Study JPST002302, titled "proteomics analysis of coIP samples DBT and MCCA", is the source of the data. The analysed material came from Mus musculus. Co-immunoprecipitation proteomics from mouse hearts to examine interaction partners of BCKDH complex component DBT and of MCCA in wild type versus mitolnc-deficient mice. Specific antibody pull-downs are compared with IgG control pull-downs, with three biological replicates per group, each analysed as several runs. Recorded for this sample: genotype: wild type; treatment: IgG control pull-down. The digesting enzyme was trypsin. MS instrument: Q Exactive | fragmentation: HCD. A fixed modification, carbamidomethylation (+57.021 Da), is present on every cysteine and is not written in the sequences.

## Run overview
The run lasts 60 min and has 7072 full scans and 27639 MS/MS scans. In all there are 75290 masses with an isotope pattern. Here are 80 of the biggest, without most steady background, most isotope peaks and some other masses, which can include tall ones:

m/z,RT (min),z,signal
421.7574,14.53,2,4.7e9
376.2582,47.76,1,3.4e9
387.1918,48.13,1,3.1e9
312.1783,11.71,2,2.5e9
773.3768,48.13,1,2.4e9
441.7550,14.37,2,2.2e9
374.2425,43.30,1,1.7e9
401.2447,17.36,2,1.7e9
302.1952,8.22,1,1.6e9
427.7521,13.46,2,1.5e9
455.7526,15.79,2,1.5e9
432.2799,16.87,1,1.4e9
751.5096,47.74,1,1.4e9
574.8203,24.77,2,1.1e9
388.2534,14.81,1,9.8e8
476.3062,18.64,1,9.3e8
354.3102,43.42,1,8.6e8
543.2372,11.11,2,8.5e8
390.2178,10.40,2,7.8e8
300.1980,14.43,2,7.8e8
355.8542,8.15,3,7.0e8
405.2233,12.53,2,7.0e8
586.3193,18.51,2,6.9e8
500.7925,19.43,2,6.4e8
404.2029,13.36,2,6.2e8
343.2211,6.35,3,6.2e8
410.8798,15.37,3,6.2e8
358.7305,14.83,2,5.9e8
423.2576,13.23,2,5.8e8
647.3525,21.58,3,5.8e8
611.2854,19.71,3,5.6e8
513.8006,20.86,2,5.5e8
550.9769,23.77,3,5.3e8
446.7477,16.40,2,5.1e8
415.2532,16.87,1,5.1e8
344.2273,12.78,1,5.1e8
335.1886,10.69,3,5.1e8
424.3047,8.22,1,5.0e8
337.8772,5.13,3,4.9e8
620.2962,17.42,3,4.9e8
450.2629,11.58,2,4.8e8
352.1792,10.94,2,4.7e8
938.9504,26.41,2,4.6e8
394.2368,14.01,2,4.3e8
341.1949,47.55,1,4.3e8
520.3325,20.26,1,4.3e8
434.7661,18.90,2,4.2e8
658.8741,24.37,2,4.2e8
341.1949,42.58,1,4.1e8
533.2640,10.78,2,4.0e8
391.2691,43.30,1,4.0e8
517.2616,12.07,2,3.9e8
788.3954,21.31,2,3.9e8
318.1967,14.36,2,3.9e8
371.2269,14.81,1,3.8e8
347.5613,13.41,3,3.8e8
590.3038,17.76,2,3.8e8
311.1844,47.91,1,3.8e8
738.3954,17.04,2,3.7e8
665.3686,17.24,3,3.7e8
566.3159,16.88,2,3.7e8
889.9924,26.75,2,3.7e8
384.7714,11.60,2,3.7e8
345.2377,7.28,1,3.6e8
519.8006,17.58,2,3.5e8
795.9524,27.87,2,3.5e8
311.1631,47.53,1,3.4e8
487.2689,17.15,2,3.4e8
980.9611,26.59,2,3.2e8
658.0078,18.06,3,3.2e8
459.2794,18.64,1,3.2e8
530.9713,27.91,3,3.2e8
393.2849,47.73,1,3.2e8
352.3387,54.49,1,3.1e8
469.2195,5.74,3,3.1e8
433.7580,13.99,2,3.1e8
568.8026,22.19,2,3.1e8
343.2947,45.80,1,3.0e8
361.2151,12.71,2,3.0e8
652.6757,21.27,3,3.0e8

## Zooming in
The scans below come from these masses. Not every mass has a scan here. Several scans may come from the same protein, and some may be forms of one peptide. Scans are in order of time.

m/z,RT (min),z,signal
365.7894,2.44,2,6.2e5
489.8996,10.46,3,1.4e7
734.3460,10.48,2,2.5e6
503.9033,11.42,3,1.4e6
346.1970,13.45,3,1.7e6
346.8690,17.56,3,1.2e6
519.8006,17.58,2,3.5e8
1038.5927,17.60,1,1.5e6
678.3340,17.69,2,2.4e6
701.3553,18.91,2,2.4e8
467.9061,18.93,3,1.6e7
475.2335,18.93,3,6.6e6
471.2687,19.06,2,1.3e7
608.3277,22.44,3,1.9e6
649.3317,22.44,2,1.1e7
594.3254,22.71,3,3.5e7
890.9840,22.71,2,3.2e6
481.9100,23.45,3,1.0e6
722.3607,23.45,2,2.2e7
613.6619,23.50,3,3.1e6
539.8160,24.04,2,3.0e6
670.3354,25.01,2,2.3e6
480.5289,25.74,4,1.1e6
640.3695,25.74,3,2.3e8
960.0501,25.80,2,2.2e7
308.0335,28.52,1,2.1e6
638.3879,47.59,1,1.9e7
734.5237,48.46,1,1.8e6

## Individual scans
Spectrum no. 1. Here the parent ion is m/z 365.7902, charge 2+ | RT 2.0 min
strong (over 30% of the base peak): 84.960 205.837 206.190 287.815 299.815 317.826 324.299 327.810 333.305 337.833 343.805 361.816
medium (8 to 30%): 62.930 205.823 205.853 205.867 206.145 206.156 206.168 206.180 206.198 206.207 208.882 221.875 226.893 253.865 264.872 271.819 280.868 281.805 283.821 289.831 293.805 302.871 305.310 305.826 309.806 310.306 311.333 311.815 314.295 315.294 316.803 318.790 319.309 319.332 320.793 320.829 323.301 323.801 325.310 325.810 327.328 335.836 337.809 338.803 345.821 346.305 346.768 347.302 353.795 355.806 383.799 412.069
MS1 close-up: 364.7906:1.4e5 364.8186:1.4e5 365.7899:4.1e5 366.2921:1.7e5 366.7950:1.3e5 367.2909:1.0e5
Peaks accounted for: no ion series assigned
Best candidate: unassigned

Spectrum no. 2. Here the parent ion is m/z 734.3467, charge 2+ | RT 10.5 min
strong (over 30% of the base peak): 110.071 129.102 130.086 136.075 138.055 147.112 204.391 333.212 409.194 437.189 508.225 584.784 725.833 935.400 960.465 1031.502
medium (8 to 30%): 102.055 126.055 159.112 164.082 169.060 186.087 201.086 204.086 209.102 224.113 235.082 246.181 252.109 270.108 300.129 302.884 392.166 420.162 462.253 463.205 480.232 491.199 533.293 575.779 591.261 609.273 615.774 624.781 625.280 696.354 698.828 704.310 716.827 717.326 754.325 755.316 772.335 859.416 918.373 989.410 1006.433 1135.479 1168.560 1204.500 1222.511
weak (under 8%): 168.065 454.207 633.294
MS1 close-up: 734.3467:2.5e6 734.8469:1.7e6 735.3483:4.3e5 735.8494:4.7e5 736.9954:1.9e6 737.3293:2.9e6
Peaks accounted for: 147.112: y1 +K, 246.181: y2 +V, 333.212: y3 +S, 462.253: y4 +E, 533.293: y5 +A, 696.354: y6 +Y, 859.416: y7 +Y, 960.465: y8 +T, 1031.502: y9 +A, 1168.560: y10 +H, 584.784: y10^2, 698.828: y12^2 +NN, 186.087: b2 +AN, 300.129: b3 +N, 437.189: b4 +H, 508.225: b5 +A, 609.273: b6 +T, 772.335: b7 +Y, 935.400: b8 +Y, 1006.433: b9 +A, 1135.479: b10 +E, 1222.511: b11 +S, 129.102: y1-18, 130.086: y1-17, 575.779: y10-18^2, 633.294: y11-17^2, 169.060: b2-17, 420.162: b4-17, 491.199: b5-17, 591.261: b6-18, 754.325: b7-18, 755.316: b7-17, 918.373: b8-17, 989.410: b9-17, 1204.500: b11-18, 409.194: a4, 480.232: a5, 725.833: precursor-17^2, 201.086: internal-AE, 209.102: internal-HA, 224.113: internal-NH-28, 252.109: internal-NH, 102.055: imm. E, 110.071: imm. H, 136.075: imm. Y
Best candidate: ANNHATYYAESVK, 99%
Source protein: Immunoglobulin heavy variable 6-6 (Ighv6-6, A0A075B5T3)

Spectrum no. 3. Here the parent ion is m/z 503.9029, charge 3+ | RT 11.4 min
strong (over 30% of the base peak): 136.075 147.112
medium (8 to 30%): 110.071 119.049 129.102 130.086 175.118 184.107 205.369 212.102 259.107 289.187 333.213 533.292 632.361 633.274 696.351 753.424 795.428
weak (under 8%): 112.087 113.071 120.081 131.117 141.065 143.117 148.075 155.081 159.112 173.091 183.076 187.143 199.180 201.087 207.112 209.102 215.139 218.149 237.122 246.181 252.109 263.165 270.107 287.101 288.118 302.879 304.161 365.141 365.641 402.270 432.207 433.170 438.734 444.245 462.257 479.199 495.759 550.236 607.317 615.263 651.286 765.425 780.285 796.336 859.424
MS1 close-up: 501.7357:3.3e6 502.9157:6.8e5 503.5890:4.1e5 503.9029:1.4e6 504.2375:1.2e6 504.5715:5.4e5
Compared with scan 2, the neutral mass is about 42.01 Da heavier. Recurring here: scan 2's y1, y2, y3, y4, y5, y6 and y7. Moved by the same mass: that scan's b4 to 479.199, b5 to 550.236, b6 to 651.286.
Peaks accounted for: 147.112: y1 +K, 246.181: y2 +V, 333.213: y3 +S, 462.257: y4 +E, 533.292: y5 +A, 696.351: y6 +Y, 859.424: y7 +Y, 479.199: b4, 550.236: b5 +A, 651.286: b6 +T, 129.102: y1-18, 130.086: y1-17, 444.245: y4-18, 633.274: b6-18, 796.336: b7-18, 155.081: internal-AT-18, 173.091: internal-AT, 183.076: internal-AE-18, 201.087: internal-AE, 209.102: internal-HA, 252.109: internal-NH, 270.107: internal-AES-18, 288.118: internal-AES, 110.071: imm. H, 136.075: imm. Y
Best candidate: (ac)-ANNHATYYAESVK, 85%
Source protein: Immunoglobulin heavy variable 6-6 (Ighv6-6, A0A075B5T3)

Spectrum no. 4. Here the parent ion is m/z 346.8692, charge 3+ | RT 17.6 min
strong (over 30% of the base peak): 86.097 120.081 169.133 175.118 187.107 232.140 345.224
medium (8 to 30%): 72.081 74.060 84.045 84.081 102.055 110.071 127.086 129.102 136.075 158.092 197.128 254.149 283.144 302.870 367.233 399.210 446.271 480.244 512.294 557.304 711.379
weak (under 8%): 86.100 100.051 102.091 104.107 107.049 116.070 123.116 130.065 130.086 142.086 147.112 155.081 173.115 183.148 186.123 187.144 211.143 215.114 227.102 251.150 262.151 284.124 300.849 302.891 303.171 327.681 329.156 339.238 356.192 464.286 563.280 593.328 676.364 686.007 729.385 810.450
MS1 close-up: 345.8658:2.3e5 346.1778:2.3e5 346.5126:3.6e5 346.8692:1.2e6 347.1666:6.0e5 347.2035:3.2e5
Peaks accounted for: 175.118: y1 +R, 232.140: y2 +G, 345.224: y3 +L, 173.115: y3^2, 446.271: y4 +T, 729.385: y7 +GPE, 211.143: b2 +IP, 367.233: b4 +VG, 464.286: b5 +P, 593.328: b6 +E, 158.092: y1-17, 215.114: y2-17, 557.304: y5-18, 327.681: y6-18^2, 711.379: y7-18, 356.192: y7-18^2, 810.450: y8-18, 676.364: b7-18, 183.148: a2, 339.238: a4, 127.086: internal-GP-28, 155.081: internal-GP, 169.133: internal-PV-28, 197.128: internal-PV, 227.102: internal-PE, 254.149: internal-PVG, 284.124: internal-GPE, 480.244: internal-PVGPE, 72.081: imm. V, 74.060: imm. T, 84.045: imm. E-18, 86.097: imm. L/I, 102.055: imm. E
Best candidate: IPVGPETLGR, 99%
Source protein: ATP synthase F(1) complex catalytic subunit beta, mitochondrial (Atp5f1b, P56480)

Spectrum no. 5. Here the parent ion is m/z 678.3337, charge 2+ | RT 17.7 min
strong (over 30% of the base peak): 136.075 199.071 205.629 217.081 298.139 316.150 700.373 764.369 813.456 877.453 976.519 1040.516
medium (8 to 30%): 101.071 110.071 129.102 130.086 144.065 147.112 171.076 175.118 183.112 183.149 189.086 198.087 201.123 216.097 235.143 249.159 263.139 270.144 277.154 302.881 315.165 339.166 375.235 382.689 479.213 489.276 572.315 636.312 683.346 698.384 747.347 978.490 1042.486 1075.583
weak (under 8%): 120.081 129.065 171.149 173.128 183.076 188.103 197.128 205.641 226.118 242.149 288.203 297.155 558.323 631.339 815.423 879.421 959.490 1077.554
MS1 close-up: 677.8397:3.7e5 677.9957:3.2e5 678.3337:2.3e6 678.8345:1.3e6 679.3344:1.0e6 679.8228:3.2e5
Peaks accounted for: 175.118: y1 +R, 288.203: y2 +L, 375.235: y3 +S, 489.276: y4 +N, 636.312: y5 +M(ox), 764.369: y6 +Q, 382.689: y6^2, 877.453: y7 +L, 1040.516: y8 +Y, 217.081: b2 +(ac)-SS, 316.150: b3 +V, 479.213: b4 +Y, 572.315: y5-64, 700.373: y6-64, 747.347: y6-17, 813.456: y7-64, 976.519: y8-64, 1075.583: y9-64, 199.071: b2-18, 298.139: b3-18, 189.086: a2, 173.128: internal-SL-28, 183.112: internal-SL-18, 201.123: internal-SL, 235.143: internal-VY-28, 242.149: internal-LQ, 249.159: internal-YL-28, 263.139: internal-VY, 277.154: internal-YL, 297.155: internal-NSL-18, 315.165: internal-NSL, 101.071: imm. Q, 136.075: imm. Y
Best candidate: (ac)-SSVYLQM(ox)NSLR, 85%
Source protein: Immunoglobulin heavy variable 6-6 (Ighv6-6, A0A075B5T3)

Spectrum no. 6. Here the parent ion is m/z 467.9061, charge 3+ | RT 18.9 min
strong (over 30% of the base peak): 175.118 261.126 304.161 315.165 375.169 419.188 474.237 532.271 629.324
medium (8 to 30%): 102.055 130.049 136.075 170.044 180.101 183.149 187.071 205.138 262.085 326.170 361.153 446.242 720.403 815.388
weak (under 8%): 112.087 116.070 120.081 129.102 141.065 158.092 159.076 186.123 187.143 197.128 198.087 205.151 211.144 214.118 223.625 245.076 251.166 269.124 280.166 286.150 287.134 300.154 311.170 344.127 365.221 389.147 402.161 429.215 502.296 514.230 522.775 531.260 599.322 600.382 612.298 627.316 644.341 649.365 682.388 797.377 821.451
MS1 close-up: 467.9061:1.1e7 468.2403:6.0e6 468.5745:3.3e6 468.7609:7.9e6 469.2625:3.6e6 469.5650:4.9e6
Peaks accounted for: 175.118: y1 +R, 304.161: y2 +E, 419.188: y3 +D, 532.271: y4 +I, 629.324: y5 +P, 315.165: y5^2, 815.388: y7 +GE, 261.126: b2 +IM(ox), 375.169: b3 +N, 474.237: b4 +V, 644.341: b6 +IG, 158.092: y1-17, 286.150: y2-18, 287.134: y2-17, 402.161: y3-17, 612.298: y5-17, 797.377: y7-18, 197.128: b2-64, 311.170: b3-64, 627.316: b6-17, 446.242: a4, 159.076: internal-GE-28, 183.149: internal-PI-28, 186.123: internal-NV-28, 187.071: internal-GE, 211.144: internal-PI, 214.118: internal-NV, 245.076: internal-DE, 262.085: internal-M(ox)N, 300.154: internal-IGE, 326.170: internal-PID, 361.153: internal-M(ox)NV, 102.055: imm. E, 112.087: imm. R-17
Best candidate: IM(ox)NVIGEPIDER, 99%
Source protein: ATP synthase F(1) complex catalytic subunit beta, mitochondrial (Atp5f1b, P56480)
Probably co-isolated: ITAFVVER [z=2] - 502.296: y4, 649.365: y5, 720.403: y6, 821.451: y7

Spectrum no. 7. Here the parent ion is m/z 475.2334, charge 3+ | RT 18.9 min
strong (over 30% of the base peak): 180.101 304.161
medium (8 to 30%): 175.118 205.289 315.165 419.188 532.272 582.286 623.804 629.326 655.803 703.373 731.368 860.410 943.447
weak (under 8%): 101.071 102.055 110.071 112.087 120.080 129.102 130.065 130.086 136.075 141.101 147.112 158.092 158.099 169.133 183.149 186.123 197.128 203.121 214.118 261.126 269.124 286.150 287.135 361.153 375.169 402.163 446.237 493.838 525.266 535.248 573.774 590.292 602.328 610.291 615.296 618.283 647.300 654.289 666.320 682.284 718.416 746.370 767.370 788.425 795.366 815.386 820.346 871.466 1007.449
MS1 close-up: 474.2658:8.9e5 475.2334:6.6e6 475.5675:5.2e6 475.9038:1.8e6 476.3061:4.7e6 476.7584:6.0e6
Peaks accounted for: no ion series assigned
Best candidate: no peptide assigned

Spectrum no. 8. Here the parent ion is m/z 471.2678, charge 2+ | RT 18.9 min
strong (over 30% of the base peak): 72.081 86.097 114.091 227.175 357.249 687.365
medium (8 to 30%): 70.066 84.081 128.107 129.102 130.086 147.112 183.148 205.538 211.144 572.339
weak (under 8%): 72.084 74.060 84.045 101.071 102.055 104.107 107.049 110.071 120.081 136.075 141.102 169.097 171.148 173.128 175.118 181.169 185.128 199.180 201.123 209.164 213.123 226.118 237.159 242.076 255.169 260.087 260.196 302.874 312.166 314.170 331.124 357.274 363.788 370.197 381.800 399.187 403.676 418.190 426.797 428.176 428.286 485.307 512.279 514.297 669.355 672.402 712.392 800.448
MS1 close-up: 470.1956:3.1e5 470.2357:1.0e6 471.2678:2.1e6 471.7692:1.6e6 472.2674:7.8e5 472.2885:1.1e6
Peaks accounted for: 147.112: y1 +K, 260.196: y2 +I, 357.249: y3 +P, 428.286: y4 +A, 485.307: y5 +G, 572.339: y6 +S, 687.365: y7 +D, 800.448: y8 +L, 255.169: b2 +(ac)-VL, 370.197: b3 +D, 129.102: y1-18, 130.086: y1-17, 669.355: y7-18, 237.159: b2-18, 114.091: a1, 227.175: a2, 141.102: internal-AP-28, 169.097: internal-AP, 183.148: internal-PI-28, 211.144: internal-PI, 226.118: internal-GAP, 242.076: internal-DSG-18, 260.087: internal-DSG, 331.124: internal-DSGA, 70.066: imm. P, 72.081: imm. V, 84.081: imm. K-17, 86.097: imm. L/I
Best candidate: (ac)-VLDSGAPIK, 90%
Source protein: ATP synthase F(1) complex catalytic subunit beta, mitochondrial (Atp5f1b, P56480)

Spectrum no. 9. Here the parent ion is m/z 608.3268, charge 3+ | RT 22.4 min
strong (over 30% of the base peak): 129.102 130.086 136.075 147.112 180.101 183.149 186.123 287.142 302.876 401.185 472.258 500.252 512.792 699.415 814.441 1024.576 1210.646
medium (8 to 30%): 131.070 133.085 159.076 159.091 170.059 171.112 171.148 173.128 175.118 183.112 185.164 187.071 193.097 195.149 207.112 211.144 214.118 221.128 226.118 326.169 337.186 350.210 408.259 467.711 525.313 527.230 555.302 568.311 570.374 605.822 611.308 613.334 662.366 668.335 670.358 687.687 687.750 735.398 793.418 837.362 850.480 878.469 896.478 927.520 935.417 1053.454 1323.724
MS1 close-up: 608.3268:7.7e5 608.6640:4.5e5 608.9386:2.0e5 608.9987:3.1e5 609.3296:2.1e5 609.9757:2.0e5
Peaks accounted for: 147.112: y1 +K, 570.374: y5, 699.415: y6 +E, 350.210: y6^2, 814.441: y7 +D, 927.520: y8 +I, 1024.576: y9 +P, 512.792: y9^2, 1210.646: y11 +GE, 605.822: y11^2, 1323.724: y12 +I, 662.366: y12^2, 287.142: b2 +(ac)-IM, 401.185: b3 +N, 500.252: b4 +V, 613.334: b5 +I, 670.358: b6 +G, 129.102: y1-18, 130.086: y1-17, 568.311: y10-18^2, 472.258: a4, 159.076: internal-GE-28, 171.112: internal-IG, 183.149: internal-PI-28, 186.123: internal-NV-28, 187.071: internal-GE, 211.144: internal-PI, 214.118: internal-NV, 326.169: internal-PID, 668.335: internal-PIDERG
Best candidate: (ac)-IMNVIGEPIDERGPIK, 85%
Source protein: ATP synthase F(1) complex catalytic subunit beta, mitochondrial (Atp5f1b, P56480)

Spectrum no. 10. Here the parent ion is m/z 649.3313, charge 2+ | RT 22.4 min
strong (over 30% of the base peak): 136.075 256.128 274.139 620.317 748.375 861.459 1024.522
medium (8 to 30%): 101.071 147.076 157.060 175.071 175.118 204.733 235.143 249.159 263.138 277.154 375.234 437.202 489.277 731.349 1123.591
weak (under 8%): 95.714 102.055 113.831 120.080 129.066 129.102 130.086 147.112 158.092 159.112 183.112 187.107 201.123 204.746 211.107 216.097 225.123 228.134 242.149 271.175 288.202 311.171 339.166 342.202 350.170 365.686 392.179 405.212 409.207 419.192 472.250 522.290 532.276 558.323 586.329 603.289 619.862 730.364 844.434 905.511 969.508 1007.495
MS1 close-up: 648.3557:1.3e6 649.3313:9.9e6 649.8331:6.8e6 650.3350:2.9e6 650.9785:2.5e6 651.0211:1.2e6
Compared with scan 5, this peptide measures about 58.00 Da lighter. Shared peaks include that scan's y1, y2, y3 and y4.
Peaks accounted for: 175.118: y1 +R, 288.202: y2 +L, 375.234: y3 +S, 489.277: y4 +N, 620.317: y5 +M, 748.375: y6 +Q, 861.459: y7 +L, 1024.522: y8 +Y, 1123.591: y9 +V, 175.071: b2 +SS, 274.139: b3 +V, 437.202: b4 +Y, 158.092: y1-17, 271.175: y2-17, 472.250: y4-17, 603.289: y5-17, 730.364: y6-18, 731.349: y6-17, 365.686: y6-18^2, 844.434: y7-17, 1007.495: y8-17, 157.060: b2-18, 256.128: b3-18, 419.192: b4-18, 532.276: b5-18, 147.076: a2, 409.207: a4, 159.112: internal-SV-28, 183.112: internal-SL-18, 187.107: internal-SV, 201.123: internal-SL, 235.143: internal-VY-28, 242.149: internal-LQ, 249.159: internal-YL-28, 263.138: internal-VY, 277.154: internal-YL, 350.170: internal-SVY, 405.212: internal-YLQ, 101.071: imm. Q, 136.075: imm. Y
Best candidate: SSVYLQMNSLR, 99%
Source protein: Immunoglobulin heavy variable 6-6 (Ighv6-6, A0A075B5T3)

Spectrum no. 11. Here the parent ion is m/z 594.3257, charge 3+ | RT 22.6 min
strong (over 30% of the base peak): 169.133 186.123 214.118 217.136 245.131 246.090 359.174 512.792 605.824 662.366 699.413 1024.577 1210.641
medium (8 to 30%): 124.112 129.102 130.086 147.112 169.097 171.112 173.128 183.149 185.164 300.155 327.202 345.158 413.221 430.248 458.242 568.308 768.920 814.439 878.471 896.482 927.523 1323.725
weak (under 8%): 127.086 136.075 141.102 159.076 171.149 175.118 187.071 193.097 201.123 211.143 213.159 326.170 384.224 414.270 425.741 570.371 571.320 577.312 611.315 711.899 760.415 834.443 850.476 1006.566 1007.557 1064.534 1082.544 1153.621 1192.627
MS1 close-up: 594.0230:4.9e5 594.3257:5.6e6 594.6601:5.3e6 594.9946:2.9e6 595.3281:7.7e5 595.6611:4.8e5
Relative to scan 9, the neutral mass is about 42.00 Da lighter. Recurring here: scan 9's y7, y8, y9, y9^2, y11, y11^2, y12 and y12^2. Shifted by that mass: scan 9's b2 to 245.131, b3 to 359.174, b4 to 458.242, b5 to 571.320.
Peaks accounted for: 147.112: y1 +K, 414.270: y4 +GPI, 570.371: y5 +R, 699.413: y6 +E, 814.439: y7 +D, 927.523: y8 +I, 1024.577: y9 +P, 512.792: y9^2, 1153.621: y10 +E, 577.312: y10^2, 1210.641: y11 +G, 605.824: y11^2, 1323.725: y12 +I, 662.366: y12^2, 711.899: y13^2 +V, 768.920: y14^2 +N, 834.443: y15^2 +M, 245.131: b2 +IM, 359.174: b3 +N, 458.242: b4 +V, 571.320: b5 +I, 1082.544: b10, 129.102: y1-18, 130.086: y1-17, 1006.566: y9-18, 1007.557: y9-17, 568.308: y10-18^2, 1192.627: y11-18, 760.415: y14-17^2, 611.315: b6-17, 1064.534: b10-18, 217.136: a2, 430.248: a4, 159.076: internal-GE-28, 171.112: internal-IG, 183.149: internal-PI-28, 185.164: internal-VI-28, 186.123: internal-NV-28, 187.071: internal-GE, 211.143: internal-PI, 213.159: internal-VI, 214.118: internal-NV, 246.090: internal-MN, 300.155: internal-IGE, 326.170: internal-PID, 327.202: internal-NVI, 345.158: internal-MNV, 384.224: internal-NVIG
Best candidate: IMNVIGEPIDERGPIK, 99%
Source protein: ATP synthase F(1) complex catalytic subunit beta, mitochondrial (Atp5f1b, P56480)

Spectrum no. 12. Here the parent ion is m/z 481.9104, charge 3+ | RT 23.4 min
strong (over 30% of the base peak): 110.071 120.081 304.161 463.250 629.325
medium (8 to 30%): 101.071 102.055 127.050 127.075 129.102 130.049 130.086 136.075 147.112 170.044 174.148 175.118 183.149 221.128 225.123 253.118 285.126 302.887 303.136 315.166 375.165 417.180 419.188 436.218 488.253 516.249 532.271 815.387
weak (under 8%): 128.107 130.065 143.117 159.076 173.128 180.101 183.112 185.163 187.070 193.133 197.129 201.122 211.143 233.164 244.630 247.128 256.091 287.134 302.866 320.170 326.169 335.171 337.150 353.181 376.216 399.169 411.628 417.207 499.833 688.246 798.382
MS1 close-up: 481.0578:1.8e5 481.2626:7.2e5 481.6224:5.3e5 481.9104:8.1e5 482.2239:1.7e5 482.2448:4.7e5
Against scan 6, the neutral mass is about 42.01 Da heavier. The peaks in common include scan 6's y1, y2, y3, y4 and y5^2. Moved by the same mass: scan 6's b2 to 303.136, b3 to 417.180, b4 to 516.249.
Peaks accounted for: 175.118: y1 +R, 304.161: y2 +E, 419.188: y3 +D, 532.271: y4 +I, 315.166: y5^2 +P, 303.136: b2 +(ac)-IM(ox), 417.180: b3 +N, 516.249: b4 +V, 629.325: b5 +I, 815.387: b7 +GE, 287.134: y2-17, 285.126: b2-18, 353.181: b3-64, 399.169: b3-18, 128.107: a1, 488.253: a4, 326.169: internal-PID, 102.055: imm. E
Best candidate: (ac)-IM(ox)NVIGEPIDER, 85%
Source protein: ATP synthase F(1) complex catalytic subunit beta, mitochondrial (Atp5f1b, P56480)

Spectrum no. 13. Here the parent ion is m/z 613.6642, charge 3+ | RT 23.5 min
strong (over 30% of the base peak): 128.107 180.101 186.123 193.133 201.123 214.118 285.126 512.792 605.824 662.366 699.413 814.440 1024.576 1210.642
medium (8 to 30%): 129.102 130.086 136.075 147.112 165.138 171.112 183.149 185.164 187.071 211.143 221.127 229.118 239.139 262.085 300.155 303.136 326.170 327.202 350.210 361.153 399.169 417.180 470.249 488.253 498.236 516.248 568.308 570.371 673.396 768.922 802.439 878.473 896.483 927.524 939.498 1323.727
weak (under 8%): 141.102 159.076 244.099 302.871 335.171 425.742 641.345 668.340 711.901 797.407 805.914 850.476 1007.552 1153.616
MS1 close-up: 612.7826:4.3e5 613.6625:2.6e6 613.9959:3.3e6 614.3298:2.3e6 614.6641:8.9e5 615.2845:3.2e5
Compared with scan 9, the neutral mass is about 16.01 Da heavier. Shared peaks include scan 9's y7, y8, y9, y9^2, y11, y11^2, y12 and y12^2.
Peaks accounted for: 147.112: y1 +K, 570.371: y5, 699.413: y6 +E, 350.210: y6^2, 814.440: y7 +D, 927.524: y8 +I, 1024.576: y9 +P, 512.792: y9^2, 1153.616: y10 +E, 1210.642: y11 +G, 605.824: y11^2, 1323.727: y12 +I, 662.366: y12^2, 711.901: y13^2 +V, 768.922: y14^2 +N, 303.136: b2 +(ac)-IM(ox), 417.180: b3 +N, 516.248: b4 +V, 129.102: y1-18, 130.086: y1-17, 797.407: y7-17, 1007.552: y9-17, 568.308: y10-18^2, 239.139: b2-64, 285.126: b2-18, 399.169: b3-18, 498.236: b4-18, 668.340: b6-18, 128.107: a1, 488.253: a4, 159.076: internal-GE-28, 171.112: internal-IG, 183.149: internal-PI-28, 186.123: internal-NV-28, 187.071: internal-GE, 201.123: internal-ID-28, 211.143: internal-PI, 214.118: internal-NV, 229.118: internal-ID, 262.085: internal-M(ox)N, 300.155: internal-IGE, 326.170: internal-PID, 327.202: internal-NVI, 361.153: internal-M(ox)NV
Best candidate: (ac)-IM(ox)NVIGEPIDERGPIK, 75%
Source protein: ATP synthase F(1) complex catalytic subunit beta, mitochondrial (Atp5f1b, P56480), if the peptide is right

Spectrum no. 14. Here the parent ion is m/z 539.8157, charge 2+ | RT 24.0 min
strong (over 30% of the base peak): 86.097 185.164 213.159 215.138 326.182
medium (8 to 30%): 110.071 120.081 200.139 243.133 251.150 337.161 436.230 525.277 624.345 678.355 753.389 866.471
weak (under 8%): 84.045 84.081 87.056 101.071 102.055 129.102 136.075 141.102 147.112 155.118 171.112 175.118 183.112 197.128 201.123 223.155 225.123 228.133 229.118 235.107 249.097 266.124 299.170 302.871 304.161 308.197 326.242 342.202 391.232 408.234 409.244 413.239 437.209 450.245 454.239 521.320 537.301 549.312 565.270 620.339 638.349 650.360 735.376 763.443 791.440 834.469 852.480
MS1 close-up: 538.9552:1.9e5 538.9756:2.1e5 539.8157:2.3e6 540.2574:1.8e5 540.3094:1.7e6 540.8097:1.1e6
Peaks accounted for: 326.182: y3 +HLG, 454.239: y4 +Q, 525.277: y5 +A, 624.345: y6 +V, 753.389: y7 +E, 866.471: y8 +L, 213.159: b2 +LV, 326.242: b3 +L, 171.112: y2-18, 436.230: y4-18, 437.209: y4-17, 304.161: y6-17^2, 735.376: y7-18, 185.164: a2, 201.123: internal-EV-28, 215.138: internal-LE-28, 223.155: internal-HL-28, 225.123: internal-LE-18, 229.118: internal-EV, 243.133: internal-LE, 251.150: internal-HL, 266.124: internal-QH, 299.170: internal-VAQ, 337.161: internal-AQH, 342.202: internal-VLE, 413.239: internal-LEVA, 450.245: internal-AQHL, 84.045: imm. E-18, 86.097: imm. L/I, 101.071: imm. Q, 102.055: imm. E, 110.071: imm. H
Best candidate: LVLEVAQHLG, 99%
Source protein: ATP synthase F(1) complex catalytic subunit beta, mitochondrial (Atp5f1b, P56480)

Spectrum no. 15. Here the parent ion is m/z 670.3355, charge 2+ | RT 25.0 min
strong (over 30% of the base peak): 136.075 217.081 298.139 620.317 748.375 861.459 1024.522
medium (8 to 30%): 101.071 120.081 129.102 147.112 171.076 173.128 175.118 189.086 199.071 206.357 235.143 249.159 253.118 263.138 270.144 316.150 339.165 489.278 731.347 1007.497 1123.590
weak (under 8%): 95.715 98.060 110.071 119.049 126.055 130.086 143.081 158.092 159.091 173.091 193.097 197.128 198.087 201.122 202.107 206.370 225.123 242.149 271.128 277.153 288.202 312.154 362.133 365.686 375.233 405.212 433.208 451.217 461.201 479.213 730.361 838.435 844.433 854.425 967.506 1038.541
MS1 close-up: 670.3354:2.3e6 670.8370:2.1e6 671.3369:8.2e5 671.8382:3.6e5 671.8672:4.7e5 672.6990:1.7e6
Compared with scan 5, the neutral mass is about 16.00 Da lighter. The peaks in common include that scan's b2, b3, b4, y1, y2, y3 and y4. Shifted by that mass: scan 5's y5 to 620.317, y6 to 748.375, y7 to 861.459, y8 to 1024.522.
Peaks accounted for: 175.118: y1 +R, 288.202: y2 +L, 375.233: y3 +S, 489.278: y4 +N, 620.317: y5 +M, 748.375: y6 +Q, 861.459: y7 +L, 1024.522: y8 +Y, 1123.590: y9 +V, 217.081: b2 +(ac)-SS, 316.150: b3 +V, 479.213: b4 +Y, 158.092: y1-17, 730.361: y6-18, 731.347: y6-17, 365.686: y6-18^2, 844.433: y7-17, 1007.497: y8-17, 199.071: b2-18, 298.139: b3-18, 461.201: b4-18, 189.086: a2, 451.217: a4, 173.128: internal-SL-28, 201.122: internal-SL, 235.143: internal-VY-28, 242.149: internal-LQ, 249.159: internal-YL-28, 263.138: internal-VY, 277.153: internal-YL, 405.212: internal-YLQ, 101.071: imm. Q, 136.075: imm. Y
Best candidate: (ac)-SSVYLQMNSLR, 80%
Source protein: Immunoglobulin heavy variable 6-6 (Ighv6-6, A0A075B5T3), if the peptide is right

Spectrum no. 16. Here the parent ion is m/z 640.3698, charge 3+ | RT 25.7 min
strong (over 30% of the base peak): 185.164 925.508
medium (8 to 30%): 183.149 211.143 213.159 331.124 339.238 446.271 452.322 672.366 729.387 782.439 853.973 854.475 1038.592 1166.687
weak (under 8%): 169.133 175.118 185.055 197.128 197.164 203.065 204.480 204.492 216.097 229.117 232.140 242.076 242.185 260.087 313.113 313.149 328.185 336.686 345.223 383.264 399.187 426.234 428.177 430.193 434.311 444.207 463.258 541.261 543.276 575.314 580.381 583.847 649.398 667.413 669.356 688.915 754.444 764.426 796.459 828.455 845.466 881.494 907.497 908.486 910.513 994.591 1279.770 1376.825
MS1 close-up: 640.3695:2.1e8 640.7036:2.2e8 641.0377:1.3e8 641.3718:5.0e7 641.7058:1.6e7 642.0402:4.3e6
Against scan 4, the neutral mass is about 880.50 Da heavier. The peaks in common include that scan's y1, y2, y3, y4 and y7.
Peaks accounted for: 175.118: y1 +R, 232.140: y2 +G, 345.223: y3 +L, 446.271: y4 +T, 575.314: y5 +E, 672.366: y6 +P, 336.686: y6^2, 729.387: y7 +G, 828.455: y8 +V, 925.508: y9 +P, 463.258: y9^2, 1038.592: y10 +I, 1166.687: y11 +K, 583.847: y11^2, 1279.770: y12 +I, 1376.825: y13 +P, 688.915: y13^2, 796.459: y16^2 +SGA, 853.973: y17^2 +D, 910.513: y18^2 +L, 213.159: b2 +VL, 328.185: b3 +D, 543.276: b6 +SGA, 994.591: b10, 907.497: y9-18, 908.486: y9-17, 845.466: y17-17^2, 185.164: a2, 169.133: internal-PV-28, 183.149: internal-PI-28, 185.055: internal-DS-18, 197.128: internal-PV, 203.065: internal-DS, 211.143: internal-PI, 216.097: internal-SGA, 229.117: internal-LD, 242.076: internal-DSG-18, 242.185: internal-IK, 260.087: internal-DSG, 313.149: internal-SGAP, 331.124: internal-DSGA, 339.238: internal-PIK, 452.322: internal-PIKI, 854.475: y17^2 M+1
Best candidate: VLDSGAPIKIPVGPETLGR, 99%
Source protein: ATP synthase F(1) complex catalytic subunit beta, mitochondrial (Atp5f1b, P56480)

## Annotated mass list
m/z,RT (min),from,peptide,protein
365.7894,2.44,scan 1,unlabelled,-
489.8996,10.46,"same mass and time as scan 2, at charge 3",ANNHATYYAESVK,Ighv6-6
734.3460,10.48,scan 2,ANNHATYYAESVK,Ighv6-6
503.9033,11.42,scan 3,(ac)-ANNHATYYAESVK,Ighv6-6
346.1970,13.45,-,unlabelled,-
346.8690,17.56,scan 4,IPVGPETLGR,Atp5f1b
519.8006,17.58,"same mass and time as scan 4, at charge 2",IPVGPETLGR,Atp5f1b
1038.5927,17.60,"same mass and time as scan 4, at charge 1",IPVGPETLGR,Atp5f1b
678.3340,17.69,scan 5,(ac)-SSVYLQM(ox)NSLR,Ighv6-6
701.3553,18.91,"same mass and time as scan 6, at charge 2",IM(ox)NVIGEPIDER,Atp5f1b
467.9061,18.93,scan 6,IM(ox)NVIGEPIDER,Atp5f1b
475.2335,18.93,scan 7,unlabelled,-
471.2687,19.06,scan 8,(ac)-VLDSGAPIK,Atp5f1b
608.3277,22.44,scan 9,(ac)-IMNVIGEPIDERGPIK,Atp5f1b
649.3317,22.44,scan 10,SSVYLQMNSLR,Ighv6-6
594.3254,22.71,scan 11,IMNVIGEPIDERGPIK,Atp5f1b
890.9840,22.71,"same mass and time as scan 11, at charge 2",IMNVIGEPIDERGPIK,Atp5f1b
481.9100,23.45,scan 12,(ac)-IM(ox)NVIGEPIDER,Atp5f1b
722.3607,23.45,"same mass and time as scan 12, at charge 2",(ac)-IM(ox)NVIGEPIDER,Atp5f1b
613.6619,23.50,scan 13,(ac)-IM(ox)NVIGEPIDERGPIK (uncertain),"Atp5f1b, if the peptide is right"
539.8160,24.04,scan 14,LVLEVAQHLG,Atp5f1b
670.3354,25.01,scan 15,(ac)-SSVYLQMNSLR (uncertain),"Ighv6-6, if the peptide is right"
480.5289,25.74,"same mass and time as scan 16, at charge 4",VLDSGAPIKIPVGPETLGR,Atp5f1b
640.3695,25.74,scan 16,VLDSGAPIKIPVGPETLGR,Atp5f1b
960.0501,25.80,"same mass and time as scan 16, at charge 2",VLDSGAPIKIPVGPETLGR,Atp5f1b
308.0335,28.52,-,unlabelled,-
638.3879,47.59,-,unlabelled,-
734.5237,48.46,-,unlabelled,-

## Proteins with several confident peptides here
- Scans 2, 3, 5 and 10: 2 peptides of Immunoglobulin heavy variable 6-6 (Ighv6-6, A0A075B5T3). These scans cover residues 74-86 and 98-108 of its 119 residues. Scan 15 may belong here too.
- Scans 4, 6, 8, 9, 11, 12, 14 and 16: 6 peptides of ATP synthase F(1) complex catalytic subunit beta, mitochondrial (Atp5f1b, P56480). These scans cover residues 95-104 and 125-159 of its 529 residues. Scan 13 may belong here too.